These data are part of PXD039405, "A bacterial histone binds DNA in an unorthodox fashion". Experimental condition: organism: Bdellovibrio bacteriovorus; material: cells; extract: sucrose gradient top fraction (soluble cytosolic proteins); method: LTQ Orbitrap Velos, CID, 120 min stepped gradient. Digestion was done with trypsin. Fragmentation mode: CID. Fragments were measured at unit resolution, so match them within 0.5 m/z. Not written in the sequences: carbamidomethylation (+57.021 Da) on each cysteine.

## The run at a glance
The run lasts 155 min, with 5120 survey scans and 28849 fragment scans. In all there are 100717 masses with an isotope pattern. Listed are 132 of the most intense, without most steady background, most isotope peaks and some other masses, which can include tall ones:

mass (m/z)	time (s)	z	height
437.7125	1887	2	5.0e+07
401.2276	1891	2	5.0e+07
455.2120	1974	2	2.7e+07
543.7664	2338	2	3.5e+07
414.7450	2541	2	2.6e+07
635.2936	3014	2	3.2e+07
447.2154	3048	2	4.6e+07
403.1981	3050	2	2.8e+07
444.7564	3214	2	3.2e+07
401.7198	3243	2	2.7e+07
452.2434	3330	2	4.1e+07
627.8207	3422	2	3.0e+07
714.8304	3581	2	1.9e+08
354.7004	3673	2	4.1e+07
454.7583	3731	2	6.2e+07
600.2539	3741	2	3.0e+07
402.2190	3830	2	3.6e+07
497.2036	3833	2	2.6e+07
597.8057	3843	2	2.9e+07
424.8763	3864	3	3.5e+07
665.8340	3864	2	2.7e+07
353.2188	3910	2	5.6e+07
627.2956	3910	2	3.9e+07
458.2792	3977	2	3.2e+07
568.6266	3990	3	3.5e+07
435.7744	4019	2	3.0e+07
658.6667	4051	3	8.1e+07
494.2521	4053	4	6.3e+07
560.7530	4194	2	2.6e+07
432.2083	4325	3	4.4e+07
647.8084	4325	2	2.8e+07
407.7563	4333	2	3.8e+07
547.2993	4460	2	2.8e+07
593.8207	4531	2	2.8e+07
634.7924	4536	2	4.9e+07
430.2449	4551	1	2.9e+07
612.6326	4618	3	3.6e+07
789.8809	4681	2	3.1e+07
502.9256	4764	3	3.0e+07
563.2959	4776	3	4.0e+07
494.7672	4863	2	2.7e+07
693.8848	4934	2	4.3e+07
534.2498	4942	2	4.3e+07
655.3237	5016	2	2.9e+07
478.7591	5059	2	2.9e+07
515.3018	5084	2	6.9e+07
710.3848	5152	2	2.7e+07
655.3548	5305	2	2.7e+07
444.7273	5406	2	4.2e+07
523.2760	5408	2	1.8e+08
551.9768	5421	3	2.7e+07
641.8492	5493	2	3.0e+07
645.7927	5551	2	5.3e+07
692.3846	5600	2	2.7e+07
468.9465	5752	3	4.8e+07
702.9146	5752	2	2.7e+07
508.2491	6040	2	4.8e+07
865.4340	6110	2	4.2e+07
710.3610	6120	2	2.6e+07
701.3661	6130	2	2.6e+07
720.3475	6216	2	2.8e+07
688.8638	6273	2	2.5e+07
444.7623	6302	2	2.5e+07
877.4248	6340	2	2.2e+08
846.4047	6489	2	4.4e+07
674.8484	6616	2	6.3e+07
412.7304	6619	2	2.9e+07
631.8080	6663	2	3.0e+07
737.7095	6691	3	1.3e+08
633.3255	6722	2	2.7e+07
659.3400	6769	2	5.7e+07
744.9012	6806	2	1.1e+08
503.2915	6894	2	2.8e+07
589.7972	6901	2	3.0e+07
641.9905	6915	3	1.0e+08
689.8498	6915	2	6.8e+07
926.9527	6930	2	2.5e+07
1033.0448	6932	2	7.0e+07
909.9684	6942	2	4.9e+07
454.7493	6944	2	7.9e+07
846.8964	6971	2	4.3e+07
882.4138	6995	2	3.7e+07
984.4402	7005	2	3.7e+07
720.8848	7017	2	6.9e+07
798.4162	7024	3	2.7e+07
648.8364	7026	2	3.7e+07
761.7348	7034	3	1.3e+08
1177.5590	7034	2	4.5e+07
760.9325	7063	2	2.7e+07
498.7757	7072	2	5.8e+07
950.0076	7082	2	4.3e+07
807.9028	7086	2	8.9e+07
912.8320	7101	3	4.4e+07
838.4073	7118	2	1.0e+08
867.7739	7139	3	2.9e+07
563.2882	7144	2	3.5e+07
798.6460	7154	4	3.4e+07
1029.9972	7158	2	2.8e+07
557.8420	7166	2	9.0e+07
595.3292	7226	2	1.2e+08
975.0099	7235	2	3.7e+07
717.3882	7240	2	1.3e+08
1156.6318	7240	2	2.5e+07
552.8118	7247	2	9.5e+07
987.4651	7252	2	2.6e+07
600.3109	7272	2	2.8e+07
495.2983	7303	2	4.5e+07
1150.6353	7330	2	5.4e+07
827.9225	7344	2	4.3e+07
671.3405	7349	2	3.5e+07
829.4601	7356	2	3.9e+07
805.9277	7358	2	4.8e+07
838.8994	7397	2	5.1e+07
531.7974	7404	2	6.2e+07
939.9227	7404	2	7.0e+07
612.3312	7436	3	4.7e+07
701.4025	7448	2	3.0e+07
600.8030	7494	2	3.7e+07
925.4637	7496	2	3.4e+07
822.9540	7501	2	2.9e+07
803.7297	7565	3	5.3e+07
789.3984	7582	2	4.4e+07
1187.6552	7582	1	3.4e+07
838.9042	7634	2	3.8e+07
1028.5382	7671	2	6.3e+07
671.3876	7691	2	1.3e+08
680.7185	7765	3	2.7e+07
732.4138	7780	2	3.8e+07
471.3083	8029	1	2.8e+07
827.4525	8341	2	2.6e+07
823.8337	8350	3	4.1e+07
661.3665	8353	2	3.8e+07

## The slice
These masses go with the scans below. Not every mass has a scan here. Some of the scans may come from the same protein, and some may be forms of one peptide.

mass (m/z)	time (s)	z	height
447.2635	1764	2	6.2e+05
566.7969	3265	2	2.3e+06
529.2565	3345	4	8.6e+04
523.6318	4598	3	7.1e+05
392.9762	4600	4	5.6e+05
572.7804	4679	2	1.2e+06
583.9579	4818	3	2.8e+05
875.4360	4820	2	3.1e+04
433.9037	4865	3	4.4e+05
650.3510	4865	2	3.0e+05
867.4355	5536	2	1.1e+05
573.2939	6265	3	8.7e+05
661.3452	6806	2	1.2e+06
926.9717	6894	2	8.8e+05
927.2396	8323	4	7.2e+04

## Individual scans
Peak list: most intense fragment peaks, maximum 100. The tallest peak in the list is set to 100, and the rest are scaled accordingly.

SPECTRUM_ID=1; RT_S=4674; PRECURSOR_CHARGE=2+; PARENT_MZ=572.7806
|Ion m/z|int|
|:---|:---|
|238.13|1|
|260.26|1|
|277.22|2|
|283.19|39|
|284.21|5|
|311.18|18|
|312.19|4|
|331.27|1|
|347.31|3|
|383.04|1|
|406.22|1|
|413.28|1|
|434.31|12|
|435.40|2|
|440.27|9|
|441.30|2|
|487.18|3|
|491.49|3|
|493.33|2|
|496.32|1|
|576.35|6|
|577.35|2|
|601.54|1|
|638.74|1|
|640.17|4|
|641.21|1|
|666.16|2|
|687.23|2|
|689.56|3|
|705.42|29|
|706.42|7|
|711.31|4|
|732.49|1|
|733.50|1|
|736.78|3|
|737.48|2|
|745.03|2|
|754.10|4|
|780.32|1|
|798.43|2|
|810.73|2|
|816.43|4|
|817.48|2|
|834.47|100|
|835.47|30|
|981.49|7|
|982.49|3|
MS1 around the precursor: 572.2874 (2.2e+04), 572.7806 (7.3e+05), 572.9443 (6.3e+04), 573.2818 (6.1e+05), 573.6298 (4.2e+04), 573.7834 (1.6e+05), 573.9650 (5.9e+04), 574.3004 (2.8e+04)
Identified fragments:
* 260.26 = y2 +LK
* 347.31 = y3 +S
* 434.31 = y4 +S
* 576.35 = y6 +AA
* 705.42 = y7 +E
* 834.47 = y8 +E
* 981.49 = y9 +F
* 491.49 = y9^2+
* 311.18 = b2 +YF
* 440.27 = b3 +E
* 640.17 = b5 +EA
* 711.31 = b6 +A
* 798.43 = b7 +S
* 816.43 = y8-18
* 283.19 = a2
* 435.40 = y4 13C
* 441.30 = b3 13C
* 577.35 = y6 13C
* 641.21 = b5 13C
* 706.42 = y7 13C
* 835.47 = y8 13C
* 982.49 = y9 13C
Candidate: YFEEAASSLK
P(correct): 99%
Protein: Glutamine--fructose-6-phosphate aminotransferase [isomerizing] (glmS, Q6MHW0)

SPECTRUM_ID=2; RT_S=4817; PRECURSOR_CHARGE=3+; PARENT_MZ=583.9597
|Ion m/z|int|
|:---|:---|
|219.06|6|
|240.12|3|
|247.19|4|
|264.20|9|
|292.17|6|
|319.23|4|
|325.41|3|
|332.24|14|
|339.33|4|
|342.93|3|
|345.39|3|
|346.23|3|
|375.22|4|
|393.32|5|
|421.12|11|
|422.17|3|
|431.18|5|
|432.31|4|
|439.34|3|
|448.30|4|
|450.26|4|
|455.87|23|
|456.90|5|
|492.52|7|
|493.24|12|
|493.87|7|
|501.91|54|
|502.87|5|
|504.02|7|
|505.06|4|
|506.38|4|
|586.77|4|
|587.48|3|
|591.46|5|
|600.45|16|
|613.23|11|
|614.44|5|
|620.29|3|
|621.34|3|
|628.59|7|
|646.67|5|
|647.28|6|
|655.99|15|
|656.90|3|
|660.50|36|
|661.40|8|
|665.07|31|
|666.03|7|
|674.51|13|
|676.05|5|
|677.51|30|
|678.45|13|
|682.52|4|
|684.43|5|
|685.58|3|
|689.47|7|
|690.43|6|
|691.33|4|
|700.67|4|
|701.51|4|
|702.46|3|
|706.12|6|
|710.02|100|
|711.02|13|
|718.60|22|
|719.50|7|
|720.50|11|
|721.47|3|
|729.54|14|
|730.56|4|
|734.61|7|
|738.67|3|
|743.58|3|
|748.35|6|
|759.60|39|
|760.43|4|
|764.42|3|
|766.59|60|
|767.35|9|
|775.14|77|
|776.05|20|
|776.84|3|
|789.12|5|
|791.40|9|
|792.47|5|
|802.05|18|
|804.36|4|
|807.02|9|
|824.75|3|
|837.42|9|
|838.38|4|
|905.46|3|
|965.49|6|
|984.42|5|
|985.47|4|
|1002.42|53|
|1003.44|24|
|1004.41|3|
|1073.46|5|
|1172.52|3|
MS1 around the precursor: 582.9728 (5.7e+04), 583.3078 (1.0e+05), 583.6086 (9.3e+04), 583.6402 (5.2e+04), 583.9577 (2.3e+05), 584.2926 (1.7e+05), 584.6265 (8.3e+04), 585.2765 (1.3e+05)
Identified fragments:
* 439.34 = y3 +YEK
* 689.47 = y5 +HL
* 804.36 = y6 +D
* 905.46 = y7 +T
* 1002.42 = y8 +P
* 501.91 = y8^2+
* 1073.46 = y9 +A
* 1172.52 = y10 +V
* 660.50 = y11^2+ +M(+15.99)
* 710.02 = y12^2+ +V
* 766.59 = y13^2+ +I
* 802.05 = y14^2+ +A
* 219.06 = b2 +M(+15.99)A
* 332.24 = b3 +I
* 431.18 = b4 +V
* 677.51 = b6 +M(+15.99)V
* 748.35 = b7 +A
* 421.12 = y3-18
* 493.24 = y8-17^2+ or y8-18^2+
* 422.17 = y3-18 13C
* 678.45 = b6 13C
* 1003.44 = y8 13C
Candidate: M(+15.99)AIVM(+15.99)VAPTDHLYEK
P(correct): 99%
Protein: Glutamine--fructose-6-phosphate aminotransferase [isomerizing] (glmS, Q6MHW0)

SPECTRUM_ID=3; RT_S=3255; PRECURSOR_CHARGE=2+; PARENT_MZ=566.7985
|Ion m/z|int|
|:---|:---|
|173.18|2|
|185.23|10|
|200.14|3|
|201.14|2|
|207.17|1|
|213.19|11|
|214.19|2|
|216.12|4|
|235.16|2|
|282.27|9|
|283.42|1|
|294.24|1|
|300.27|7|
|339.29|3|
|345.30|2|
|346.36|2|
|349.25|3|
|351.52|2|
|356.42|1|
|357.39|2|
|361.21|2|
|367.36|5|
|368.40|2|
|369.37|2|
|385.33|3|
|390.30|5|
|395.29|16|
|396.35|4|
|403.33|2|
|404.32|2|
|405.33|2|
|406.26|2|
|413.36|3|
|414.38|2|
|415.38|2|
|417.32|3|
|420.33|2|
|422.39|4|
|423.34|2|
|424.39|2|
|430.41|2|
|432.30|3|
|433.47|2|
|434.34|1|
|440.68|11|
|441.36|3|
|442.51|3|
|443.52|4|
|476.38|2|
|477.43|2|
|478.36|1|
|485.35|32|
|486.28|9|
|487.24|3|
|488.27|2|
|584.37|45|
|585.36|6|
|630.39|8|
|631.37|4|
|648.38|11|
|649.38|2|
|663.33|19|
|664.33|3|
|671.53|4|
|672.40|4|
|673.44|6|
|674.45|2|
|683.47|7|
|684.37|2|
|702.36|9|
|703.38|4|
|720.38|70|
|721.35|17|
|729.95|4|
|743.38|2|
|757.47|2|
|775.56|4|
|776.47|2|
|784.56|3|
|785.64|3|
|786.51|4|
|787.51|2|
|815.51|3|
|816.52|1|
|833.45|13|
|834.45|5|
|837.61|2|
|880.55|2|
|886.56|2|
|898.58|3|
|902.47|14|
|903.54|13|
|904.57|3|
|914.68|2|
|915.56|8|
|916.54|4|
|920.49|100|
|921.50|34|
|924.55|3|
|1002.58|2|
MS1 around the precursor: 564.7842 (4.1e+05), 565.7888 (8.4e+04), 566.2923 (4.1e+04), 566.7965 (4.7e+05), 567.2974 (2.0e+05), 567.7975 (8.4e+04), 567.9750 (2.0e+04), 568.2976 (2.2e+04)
Identified fragments:
* 390.30 = y3 +NEK
* 663.33 = y6 +TGD
* 720.38 = y7 +G
* 833.45 = y8 +I
* 920.49 = y9 +S
* 213.19 = b2 +VI
* 300.27 = b3 +S
* 413.36 = b4 +I
* 702.36 = y7-18
* 815.51 = y8-18
* 902.47 = y9-18
* 282.27 = b3-18
* 395.29 = b4-18
* 185.23 = a2
* 385.33 = a4
* 396.35 = b4-18 13C
* 664.33 = y6 13C
* 721.35 = y7 13C
* 816.52 = y8-18 13C
* 834.45 = y8 13C
* 921.50 = y9 13C
Candidate: VISIGTGDNEK
P(correct): 99%
Protein: Glutamine--fructose-6-phosphate aminotransferase [isomerizing] (glmS, Q6MHW0)

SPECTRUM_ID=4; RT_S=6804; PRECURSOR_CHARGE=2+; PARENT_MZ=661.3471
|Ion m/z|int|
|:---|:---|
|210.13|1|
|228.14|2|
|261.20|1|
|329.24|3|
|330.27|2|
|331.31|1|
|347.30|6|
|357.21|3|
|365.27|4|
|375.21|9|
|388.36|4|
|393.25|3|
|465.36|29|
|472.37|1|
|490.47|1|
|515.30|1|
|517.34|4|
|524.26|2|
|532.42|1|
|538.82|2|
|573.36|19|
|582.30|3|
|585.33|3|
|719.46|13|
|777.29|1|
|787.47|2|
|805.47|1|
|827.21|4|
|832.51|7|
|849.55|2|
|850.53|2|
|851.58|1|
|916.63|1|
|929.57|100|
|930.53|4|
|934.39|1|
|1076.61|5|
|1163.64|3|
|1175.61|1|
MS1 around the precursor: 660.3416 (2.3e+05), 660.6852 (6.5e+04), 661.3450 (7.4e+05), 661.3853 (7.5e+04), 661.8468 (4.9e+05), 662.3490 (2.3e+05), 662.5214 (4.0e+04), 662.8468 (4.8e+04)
Identified fragments:
* 388.36 = y4
* 517.34 = y5 +E
* 719.46 = y7 +AM
* 832.51 = y8 +I
* 929.57 = y9 +P
* 465.36 = y9^2+
* 1076.61 = y10 +F
* 538.82 = y10^2+
* 1163.64 = y11 +S
* 582.30 = y11^2+
* 393.25 = b4
* 805.47 = b8
* 1175.61 = b12
* 573.36 = y11-18^2+
* 228.14 = b3-18
* 375.21 = b4-18
* 585.33 = b6-18
* 787.47 = b8-18
* 365.27 = a4
* 930.53 = y9 13C
Candidate: GTSFPIAMEGALK
P(correct): 99%
Protein: Glutamine--fructose-6-phosphate aminotransferase [isomerizing] (glmS, Q6MHW0)

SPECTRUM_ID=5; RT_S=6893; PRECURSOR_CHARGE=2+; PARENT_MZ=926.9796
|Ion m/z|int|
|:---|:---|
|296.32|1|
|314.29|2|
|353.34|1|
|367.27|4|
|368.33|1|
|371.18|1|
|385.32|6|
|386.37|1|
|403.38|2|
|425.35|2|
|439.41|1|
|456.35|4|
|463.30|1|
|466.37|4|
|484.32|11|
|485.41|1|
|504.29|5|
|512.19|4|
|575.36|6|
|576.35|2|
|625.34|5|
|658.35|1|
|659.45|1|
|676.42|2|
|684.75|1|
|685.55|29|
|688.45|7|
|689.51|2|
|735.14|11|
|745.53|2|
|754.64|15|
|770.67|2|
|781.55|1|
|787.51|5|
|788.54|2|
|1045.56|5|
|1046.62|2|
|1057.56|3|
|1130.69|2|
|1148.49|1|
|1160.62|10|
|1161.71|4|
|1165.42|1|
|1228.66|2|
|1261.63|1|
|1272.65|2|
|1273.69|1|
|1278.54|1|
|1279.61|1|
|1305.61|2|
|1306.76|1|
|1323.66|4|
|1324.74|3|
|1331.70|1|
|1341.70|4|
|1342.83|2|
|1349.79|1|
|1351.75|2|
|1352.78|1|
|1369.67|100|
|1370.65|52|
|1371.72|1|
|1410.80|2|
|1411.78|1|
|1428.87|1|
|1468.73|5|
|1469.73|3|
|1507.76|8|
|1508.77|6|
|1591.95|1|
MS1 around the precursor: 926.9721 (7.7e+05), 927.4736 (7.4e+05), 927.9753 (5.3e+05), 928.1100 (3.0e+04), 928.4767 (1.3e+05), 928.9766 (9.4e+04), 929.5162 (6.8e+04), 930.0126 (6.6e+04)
Identified fragments:
* 512.19 = y4
* 625.34 = y5 +L
* 1057.56 = y9
* 1369.67 = y12 +PSQ
* 685.55 = y12^2+
* 1468.73 = y13 +V
* 735.14 = y13^2+
* 770.67 = y14^2+ +A
* 314.29 = b3 +SLL
* 385.32 = b4 +A
* 484.32 = b5 +V
* 1228.66 = b12
* 1341.70 = b13 +L
* 1351.75 = y12-18
* 676.42 = y12-18^2+
* 367.27 = b4-18
* 466.37 = b5-18
* 1323.66 = b13-18
* 456.35 = a5
* 368.33 = b4-18 13C
* 386.37 = b4 13C
* 485.41 = b5 13C
* 1342.83 = b13 13C
* 1352.78 = y12-18 13C
* 1370.65 = y12 13C
* 1469.73 = y13 13C
Candidate: SLLAVPSQM(+15.99)EGVLSYDK
P(correct): 90%
Protein: Glutamine--fructose-6-phosphate aminotransferase [isomerizing] (glmS, Q6MHW0)

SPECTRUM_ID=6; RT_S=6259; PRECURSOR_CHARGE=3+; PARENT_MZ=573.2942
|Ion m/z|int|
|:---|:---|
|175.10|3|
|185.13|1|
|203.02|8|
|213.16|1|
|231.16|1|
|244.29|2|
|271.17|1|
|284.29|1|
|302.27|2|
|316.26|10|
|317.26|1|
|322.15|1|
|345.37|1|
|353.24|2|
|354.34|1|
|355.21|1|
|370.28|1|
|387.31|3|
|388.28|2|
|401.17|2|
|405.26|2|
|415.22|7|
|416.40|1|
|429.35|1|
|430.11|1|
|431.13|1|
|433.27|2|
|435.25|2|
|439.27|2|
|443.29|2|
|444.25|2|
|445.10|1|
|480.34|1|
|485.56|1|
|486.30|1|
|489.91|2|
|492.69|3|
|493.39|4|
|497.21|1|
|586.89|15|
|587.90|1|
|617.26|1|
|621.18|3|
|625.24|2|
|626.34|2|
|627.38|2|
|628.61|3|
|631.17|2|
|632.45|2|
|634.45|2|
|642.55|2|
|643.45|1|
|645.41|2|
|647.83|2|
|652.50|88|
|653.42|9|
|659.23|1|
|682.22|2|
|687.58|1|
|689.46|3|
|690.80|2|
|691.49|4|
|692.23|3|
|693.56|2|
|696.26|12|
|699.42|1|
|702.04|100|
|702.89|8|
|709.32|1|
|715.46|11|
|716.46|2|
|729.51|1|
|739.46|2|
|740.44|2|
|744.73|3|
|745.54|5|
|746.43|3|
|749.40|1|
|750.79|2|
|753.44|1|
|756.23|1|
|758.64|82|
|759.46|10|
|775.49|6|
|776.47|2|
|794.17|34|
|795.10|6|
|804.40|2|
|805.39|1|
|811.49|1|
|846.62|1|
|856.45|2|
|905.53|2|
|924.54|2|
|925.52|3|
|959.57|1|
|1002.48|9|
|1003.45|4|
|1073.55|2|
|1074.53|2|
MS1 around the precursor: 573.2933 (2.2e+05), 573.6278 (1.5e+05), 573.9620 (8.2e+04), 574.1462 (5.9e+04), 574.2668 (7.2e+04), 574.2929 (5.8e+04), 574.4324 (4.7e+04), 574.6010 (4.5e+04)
Compared with scan 2, the neutral mass is about 32.00 Da lighter. The peaks in common include that scan's y3, y5, y6, y7, y8 and y9.
Identified fragments:
* 439.27 = y3 +YEK
* 689.46 = y5 +HL
* 804.40 = y6 +D
* 905.53 = y7 +T
* 1002.48 = y8 +P
* 1073.55 = y9 +A
* 586.89 = y10^2+ +V
* 652.50 = y11^2+ +M
* 702.04 = y12^2+ +V
* 758.64 = y13^2+ +I
* 794.17 = y14^2+ +A
* 203.02 = b2 +MA
* 316.26 = b3 +I
* 415.22 = b4 +V
* 627.38 = b6-18
* 175.10 = a2
* 416.40 = b4 13C
* 805.39 = y6 13C
* 1003.45 = y8 13C
* 1074.53 = y9 13C
Candidate: MAIVMVAPTDHLYEK
P(correct): 99%
Protein: Glutamine--fructose-6-phosphate aminotransferase [isomerizing] (glmS, Q6MHW0)

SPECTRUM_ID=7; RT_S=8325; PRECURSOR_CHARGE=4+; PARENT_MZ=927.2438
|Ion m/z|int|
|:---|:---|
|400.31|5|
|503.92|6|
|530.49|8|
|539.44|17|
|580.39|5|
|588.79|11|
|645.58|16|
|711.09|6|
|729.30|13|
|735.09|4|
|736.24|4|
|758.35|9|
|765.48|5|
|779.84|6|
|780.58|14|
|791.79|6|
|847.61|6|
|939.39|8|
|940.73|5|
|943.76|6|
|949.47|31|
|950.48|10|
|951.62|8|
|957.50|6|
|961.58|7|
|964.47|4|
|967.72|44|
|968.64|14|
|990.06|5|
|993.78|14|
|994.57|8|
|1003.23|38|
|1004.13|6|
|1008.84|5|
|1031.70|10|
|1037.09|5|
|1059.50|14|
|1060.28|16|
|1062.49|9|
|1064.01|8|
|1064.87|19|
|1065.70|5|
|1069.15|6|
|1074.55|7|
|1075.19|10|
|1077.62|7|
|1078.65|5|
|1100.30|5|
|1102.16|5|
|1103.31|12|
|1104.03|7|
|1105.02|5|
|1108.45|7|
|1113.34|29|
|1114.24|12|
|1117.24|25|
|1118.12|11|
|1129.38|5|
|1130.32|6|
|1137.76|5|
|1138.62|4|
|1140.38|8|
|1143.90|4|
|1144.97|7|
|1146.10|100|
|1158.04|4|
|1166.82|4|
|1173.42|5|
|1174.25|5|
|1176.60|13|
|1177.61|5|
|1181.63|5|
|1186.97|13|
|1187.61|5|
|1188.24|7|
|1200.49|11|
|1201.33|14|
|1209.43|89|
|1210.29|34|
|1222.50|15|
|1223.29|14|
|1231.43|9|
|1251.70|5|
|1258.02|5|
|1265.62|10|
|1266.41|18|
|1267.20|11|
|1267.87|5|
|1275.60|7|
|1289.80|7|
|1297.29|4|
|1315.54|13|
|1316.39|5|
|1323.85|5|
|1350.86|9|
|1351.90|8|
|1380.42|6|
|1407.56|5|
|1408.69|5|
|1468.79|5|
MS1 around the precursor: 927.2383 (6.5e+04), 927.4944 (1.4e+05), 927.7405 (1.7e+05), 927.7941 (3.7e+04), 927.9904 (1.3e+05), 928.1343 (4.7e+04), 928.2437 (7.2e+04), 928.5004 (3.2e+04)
Identified fragments:
* 400.31 = y3 +QPR
* 729.30 = y6 +DVD
* 949.47 = y8 +GY
* 1062.49 = y9 +L
* 1104.03 = y19^2+
* 1209.43 = y21^2+ +PL
* 1315.54 = y23^2+ +VI
* 1350.86 = y24^2+ +A
* 780.58 = b7
* 1077.62 = b10 +ILA
* 539.44 = b10^2+
* 1289.80 = b12 +VI
* 645.58 = b12^2+
* 1130.32 = b20^2+
* 1186.97 = b21^2+ +L
* 1222.50 = b22^2+ +A
* 1064.87 = b29^3+
* 588.79 = b11^2+ or y10^2+
* 1176.60 = y10 or b11
* 1265.62 = y22^2+ or b23^2+
* 950.48 = y8 13C
* 1078.65 = b10 13C
Candidate: AHWTVNAILAVIPLQLMSYHLASNLGYDVDQPR
P(correct): 90%
Protein: Glutamine--fructose-6-phosphate aminotransferase [isomerizing] (glmS, Q6MHW0)

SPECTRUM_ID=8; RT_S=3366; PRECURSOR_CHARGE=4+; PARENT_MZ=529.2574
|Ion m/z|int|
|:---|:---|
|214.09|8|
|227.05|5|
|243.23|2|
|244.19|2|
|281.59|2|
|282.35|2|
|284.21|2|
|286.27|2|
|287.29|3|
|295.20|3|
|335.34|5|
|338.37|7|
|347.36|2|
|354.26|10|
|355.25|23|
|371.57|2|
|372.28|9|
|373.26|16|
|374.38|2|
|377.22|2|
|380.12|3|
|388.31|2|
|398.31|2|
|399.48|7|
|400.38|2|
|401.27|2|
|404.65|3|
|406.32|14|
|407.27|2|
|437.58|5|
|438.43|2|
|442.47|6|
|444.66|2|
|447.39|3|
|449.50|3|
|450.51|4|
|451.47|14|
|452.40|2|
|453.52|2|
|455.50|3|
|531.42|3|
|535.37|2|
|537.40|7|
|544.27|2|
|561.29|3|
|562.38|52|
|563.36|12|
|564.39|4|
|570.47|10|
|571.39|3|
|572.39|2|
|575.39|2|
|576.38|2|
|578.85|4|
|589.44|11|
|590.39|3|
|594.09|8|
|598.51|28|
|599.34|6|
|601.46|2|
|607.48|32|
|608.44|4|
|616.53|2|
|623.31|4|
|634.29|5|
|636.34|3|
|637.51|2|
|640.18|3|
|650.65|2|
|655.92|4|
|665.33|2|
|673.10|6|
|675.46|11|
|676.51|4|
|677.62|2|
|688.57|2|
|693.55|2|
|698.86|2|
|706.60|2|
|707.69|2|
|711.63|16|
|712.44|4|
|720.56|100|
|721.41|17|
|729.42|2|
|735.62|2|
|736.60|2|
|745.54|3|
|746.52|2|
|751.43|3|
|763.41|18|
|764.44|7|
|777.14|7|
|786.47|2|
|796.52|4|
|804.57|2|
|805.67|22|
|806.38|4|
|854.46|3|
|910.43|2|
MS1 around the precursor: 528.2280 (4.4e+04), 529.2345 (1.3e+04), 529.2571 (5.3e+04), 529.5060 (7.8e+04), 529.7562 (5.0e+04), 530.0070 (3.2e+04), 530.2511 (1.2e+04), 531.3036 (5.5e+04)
Identified fragments:
* 335.34 = y3 +STK
* 406.32 = y4 +A
* 562.38 = y6 +GV
* 675.46 = y7 +I
* 804.57 = y8 +E
* 451.47 = y9^2+ +P
* 607.48 = b11^2+
* 720.56 = b13^2+ +PE
* 805.67 = b15^2+ +IG
* 598.51 = b11-18^2+
* 711.63 = b13-18^2+
* 407.27 = y4 13C
* 563.36 = y6 13C
* 676.51 = y7 13C
Candidate: EAHGHLYM(+15.99)NSGPEIGVASTK
P(correct): 99%
Protein: Glutamine--fructose-6-phosphate aminotransferase [isomerizing] (glmS, Q6MHW0)

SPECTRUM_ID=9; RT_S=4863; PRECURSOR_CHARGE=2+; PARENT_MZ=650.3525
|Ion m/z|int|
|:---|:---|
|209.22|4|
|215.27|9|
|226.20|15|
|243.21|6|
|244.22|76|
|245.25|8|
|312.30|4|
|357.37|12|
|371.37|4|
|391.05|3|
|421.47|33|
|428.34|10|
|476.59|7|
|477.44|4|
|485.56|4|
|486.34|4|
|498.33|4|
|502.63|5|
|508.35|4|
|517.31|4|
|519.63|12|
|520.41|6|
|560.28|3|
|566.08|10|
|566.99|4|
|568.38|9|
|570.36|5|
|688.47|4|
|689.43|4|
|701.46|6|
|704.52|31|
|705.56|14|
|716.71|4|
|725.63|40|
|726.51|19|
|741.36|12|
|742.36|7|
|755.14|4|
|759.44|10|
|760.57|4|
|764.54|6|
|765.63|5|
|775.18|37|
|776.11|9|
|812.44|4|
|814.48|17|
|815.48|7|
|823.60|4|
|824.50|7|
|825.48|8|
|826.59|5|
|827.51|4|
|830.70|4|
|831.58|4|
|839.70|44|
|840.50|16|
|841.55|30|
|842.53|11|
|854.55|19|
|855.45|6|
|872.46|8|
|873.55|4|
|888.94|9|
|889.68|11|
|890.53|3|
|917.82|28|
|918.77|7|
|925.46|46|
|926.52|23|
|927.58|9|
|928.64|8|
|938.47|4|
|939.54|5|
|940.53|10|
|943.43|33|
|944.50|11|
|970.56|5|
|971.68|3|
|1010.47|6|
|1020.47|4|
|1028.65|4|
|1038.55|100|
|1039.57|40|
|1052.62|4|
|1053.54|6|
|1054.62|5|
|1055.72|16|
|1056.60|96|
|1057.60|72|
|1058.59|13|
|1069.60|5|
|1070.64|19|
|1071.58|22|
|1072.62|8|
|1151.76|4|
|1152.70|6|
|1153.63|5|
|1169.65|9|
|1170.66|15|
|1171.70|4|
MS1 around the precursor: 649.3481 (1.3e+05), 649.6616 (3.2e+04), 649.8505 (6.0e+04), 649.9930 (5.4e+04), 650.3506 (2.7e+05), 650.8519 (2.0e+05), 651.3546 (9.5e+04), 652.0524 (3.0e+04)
Identified fragments:
* 244.22 = y2 +PK
* 357.37 = y3 +I
* 428.34 = y4 +A
* 704.52 = y6 +YL
* 841.55 = y7 +H
* 421.47 = y7^2+
* 970.56 = y8 +E
* 1057.60 = y9 +S
* 1170.66 = y10 +I
* 243.21 = b2 +EI
* 759.44 = b6
* 872.46 = b7 +L
* 943.43 = b8 +A
* 1056.60 = b9 +I
* 226.20 = y2-18
* 824.50 = y7-17
* 1152.70 = y10-18
* 312.30 = b3-18
* 741.36 = b6-18
* 925.46 = b8-18
* 1038.55 = b9-18
* 215.27 = a2
* 705.56 = y6 13C
* 742.36 = b6-18 13C
* 760.57 = b6 13C
* 842.53 = y7 13C
* 873.55 = b7 13C
* 926.52 = b8-18 13C
* 944.50 = b8 13C
* 971.68 = y8 13C
* 1039.57 = b9-18 13C
* 1058.59 = y9 13C
* 1171.70 = y10 13C
Candidate: EISEHYLAIPK
P(correct): 99%
Protein: Glutamine--fructose-6-phosphate aminotransferase [isomerizing] (glmS, Q6MHW0)

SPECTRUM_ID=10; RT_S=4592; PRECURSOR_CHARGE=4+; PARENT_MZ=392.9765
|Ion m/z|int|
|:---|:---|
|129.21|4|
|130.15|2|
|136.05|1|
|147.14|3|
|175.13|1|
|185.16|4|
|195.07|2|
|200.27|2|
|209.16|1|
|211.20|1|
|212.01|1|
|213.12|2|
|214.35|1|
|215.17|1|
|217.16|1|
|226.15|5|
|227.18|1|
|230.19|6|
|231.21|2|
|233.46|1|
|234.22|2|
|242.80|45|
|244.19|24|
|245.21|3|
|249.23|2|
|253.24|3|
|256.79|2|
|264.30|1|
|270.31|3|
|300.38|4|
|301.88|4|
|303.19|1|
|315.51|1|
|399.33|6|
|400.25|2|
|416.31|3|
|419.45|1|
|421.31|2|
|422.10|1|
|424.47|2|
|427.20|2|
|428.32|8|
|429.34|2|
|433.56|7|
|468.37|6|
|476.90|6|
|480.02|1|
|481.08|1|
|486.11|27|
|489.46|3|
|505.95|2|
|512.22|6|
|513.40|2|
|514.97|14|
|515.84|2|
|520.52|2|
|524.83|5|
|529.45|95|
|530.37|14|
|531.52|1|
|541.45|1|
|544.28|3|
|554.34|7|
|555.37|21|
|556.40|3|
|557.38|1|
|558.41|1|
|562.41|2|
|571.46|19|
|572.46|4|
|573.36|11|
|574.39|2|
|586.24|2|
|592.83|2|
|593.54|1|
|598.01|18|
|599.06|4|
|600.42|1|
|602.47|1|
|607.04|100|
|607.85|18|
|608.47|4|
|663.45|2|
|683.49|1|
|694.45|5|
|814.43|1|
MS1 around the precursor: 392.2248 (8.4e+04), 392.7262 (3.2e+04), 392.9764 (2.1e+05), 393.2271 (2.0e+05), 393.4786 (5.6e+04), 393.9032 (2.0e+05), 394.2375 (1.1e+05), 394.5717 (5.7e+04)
Against scan 9, this peptide measures about 269.19 Da heavier. The peaks in common include scan 9's y2, y4 and y7^2+. Shifted by that mass: that scan's b2 to 512.22 (b4 here).
Identified fragments:
* 147.14 = y1 +K
* 244.19 = y2 +P
* 428.32 = y4 +AI
* 421.31 = y7^2+ +HYL
* 529.45 = y9^2+ +SE
* 270.31 = b2 +LR
* 399.33 = b3 +E
* 512.22 = b4 +I
* 514.97 = b8^2+
* 571.46 = b9^2+ +L
* 607.04 = b10^2+ +A
* 663.45 = b11^2+ +I
* 226.15 = y2-18
* 253.24 = b2-17
* 598.01 = b10-18^2+
* 486.11 = y8^2+ or y12^3+
* 400.25 = b3 13C
* 429.34 = y4 13C
* 513.40 = b4 13C
Candidate: LREISEHYLAIPK
P(correct): 99%
Protein: Glutamine--fructose-6-phosphate aminotransferase [isomerizing] (glmS, Q6MHW0)

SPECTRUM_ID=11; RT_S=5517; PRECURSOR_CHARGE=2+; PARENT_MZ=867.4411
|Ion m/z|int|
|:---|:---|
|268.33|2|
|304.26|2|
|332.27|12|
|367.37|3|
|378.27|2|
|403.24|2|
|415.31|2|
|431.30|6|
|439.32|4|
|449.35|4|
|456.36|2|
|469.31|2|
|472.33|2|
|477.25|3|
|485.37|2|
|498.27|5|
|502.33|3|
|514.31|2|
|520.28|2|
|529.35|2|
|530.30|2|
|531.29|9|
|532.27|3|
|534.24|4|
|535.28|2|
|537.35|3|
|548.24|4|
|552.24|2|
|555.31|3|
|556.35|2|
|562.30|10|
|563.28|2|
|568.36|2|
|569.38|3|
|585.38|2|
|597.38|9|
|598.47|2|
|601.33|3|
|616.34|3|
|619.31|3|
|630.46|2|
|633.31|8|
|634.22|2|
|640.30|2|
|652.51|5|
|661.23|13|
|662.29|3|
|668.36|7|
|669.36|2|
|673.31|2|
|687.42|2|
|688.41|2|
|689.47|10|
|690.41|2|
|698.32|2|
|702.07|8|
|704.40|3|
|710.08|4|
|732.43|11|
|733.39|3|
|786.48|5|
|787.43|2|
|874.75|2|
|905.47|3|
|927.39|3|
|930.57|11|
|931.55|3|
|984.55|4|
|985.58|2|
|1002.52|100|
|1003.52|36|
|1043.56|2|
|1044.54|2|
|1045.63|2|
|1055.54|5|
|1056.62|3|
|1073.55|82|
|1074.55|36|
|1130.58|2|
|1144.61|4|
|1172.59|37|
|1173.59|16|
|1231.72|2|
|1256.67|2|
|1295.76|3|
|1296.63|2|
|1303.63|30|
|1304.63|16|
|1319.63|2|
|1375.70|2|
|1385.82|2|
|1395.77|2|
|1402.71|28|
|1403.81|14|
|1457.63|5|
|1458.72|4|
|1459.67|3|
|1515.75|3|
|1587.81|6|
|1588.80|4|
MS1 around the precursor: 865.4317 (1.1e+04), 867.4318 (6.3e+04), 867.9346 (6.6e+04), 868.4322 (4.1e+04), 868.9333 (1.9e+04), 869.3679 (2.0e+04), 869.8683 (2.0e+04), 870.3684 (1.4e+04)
Relative to scan 2, the neutral mass is about 15.99 Da lighter. Recurring here: scan 2's b3, b4, y3, y5, y7, y8, y9 and y10. Shifted by that mass, divided by the ion's charge: that scan's b6 to 661.23, b7 to 732.43, y11^2+ to 652.51, y12^2+ to 702.07.
Identified fragments:
* 439.32 = y3 +YEK
* 552.24 = y4 +L
* 689.47 = y5 +H
* 905.47 = y7 +TD
* 1002.52 = y8 +P
* 1073.55 = y9 +A
* 537.35 = y9^2+
* 1172.59 = y10 +V
* 1303.63 = y11 +M
* 652.51 = y11^2+
* 1402.71 = y12 +V
* 702.07 = y12^2+
* 1515.75 = y13 +I
* 332.27 = b3 +M(+15.99)AI
* 431.30 = b4 +V
* 562.30 = b5 +M
* 661.23 = b6 +V
* 732.43 = b7 +A
* 930.57 = b9 +PT
* 1045.63 = b10 +D
* 1295.76 = b12 +HL
* 1458.72 = b13 +Y
* 1587.81 = b14 +E
* 786.48 = y6-18
* 984.55 = y8-18
* 1055.54 = y9-18
* 403.24 = a4
* 633.31 = a6
* 704.40 = a7
* 563.28 = b5 13C
* 662.29 = b6 13C
* 690.41 = y5 13C
* 733.39 = b7 13C
* 931.55 = b9 13C
* 1003.52 = y8 13C
* 1074.55 = y9 13C
* 1173.59 = y10 13C
* 1296.63 = b12 13C
* 1304.63 = y11 13C
* 1403.81 = y12 13C
* 1459.67 = b13 13C
* 1588.80 = b14 13C
Candidate: M(+15.99)AIVMVAPTDHLYEK
P(correct): 90%
Protein: Glutamine--fructose-6-phosphate aminotransferase [isomerizing] (glmS, Q6MHW0)

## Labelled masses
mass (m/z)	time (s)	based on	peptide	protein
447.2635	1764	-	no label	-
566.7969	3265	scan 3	VISIGTGDNEK	glmS
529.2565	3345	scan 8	EAHGHLYM(+15.99)NSGPEIGVASTK	glmS
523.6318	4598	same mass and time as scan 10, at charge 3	LREISEHYLAIPK	glmS
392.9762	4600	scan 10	LREISEHYLAIPK	glmS
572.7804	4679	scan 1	YFEEAASSLK	glmS
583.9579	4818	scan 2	M(+15.99)AIVM(+15.99)VAPTDHLYEK	glmS
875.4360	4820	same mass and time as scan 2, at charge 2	M(+15.99)AIVM(+15.99)VAPTDHLYEK	glmS
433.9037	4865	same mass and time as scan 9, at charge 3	EISEHYLAIPK	glmS
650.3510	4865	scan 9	EISEHYLAIPK	glmS
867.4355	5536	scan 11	M(+15.99)AIVMVAPTDHLYEK	glmS
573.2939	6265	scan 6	MAIVMVAPTDHLYEK	glmS
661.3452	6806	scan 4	GTSFPIAMEGALK	glmS
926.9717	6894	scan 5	SLLAVPSQM(+15.99)EGVLSYDK	glmS
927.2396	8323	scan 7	AHWTVNAILAVIPLQLMSYHLASNLGYDVDQPR	glmS

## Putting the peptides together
- Scans 1, 2, 3, 4, 5, 6, 7, 8, 9, 10 and 11: 9 peptides of Glutamine--fructose-6-phosphate aminotransferase [isomerizing] (glmS, Q6MHW0). These scans cover residues 403-422, 456-482, 493-505, 534-548 and 563-619 of its 628 residues.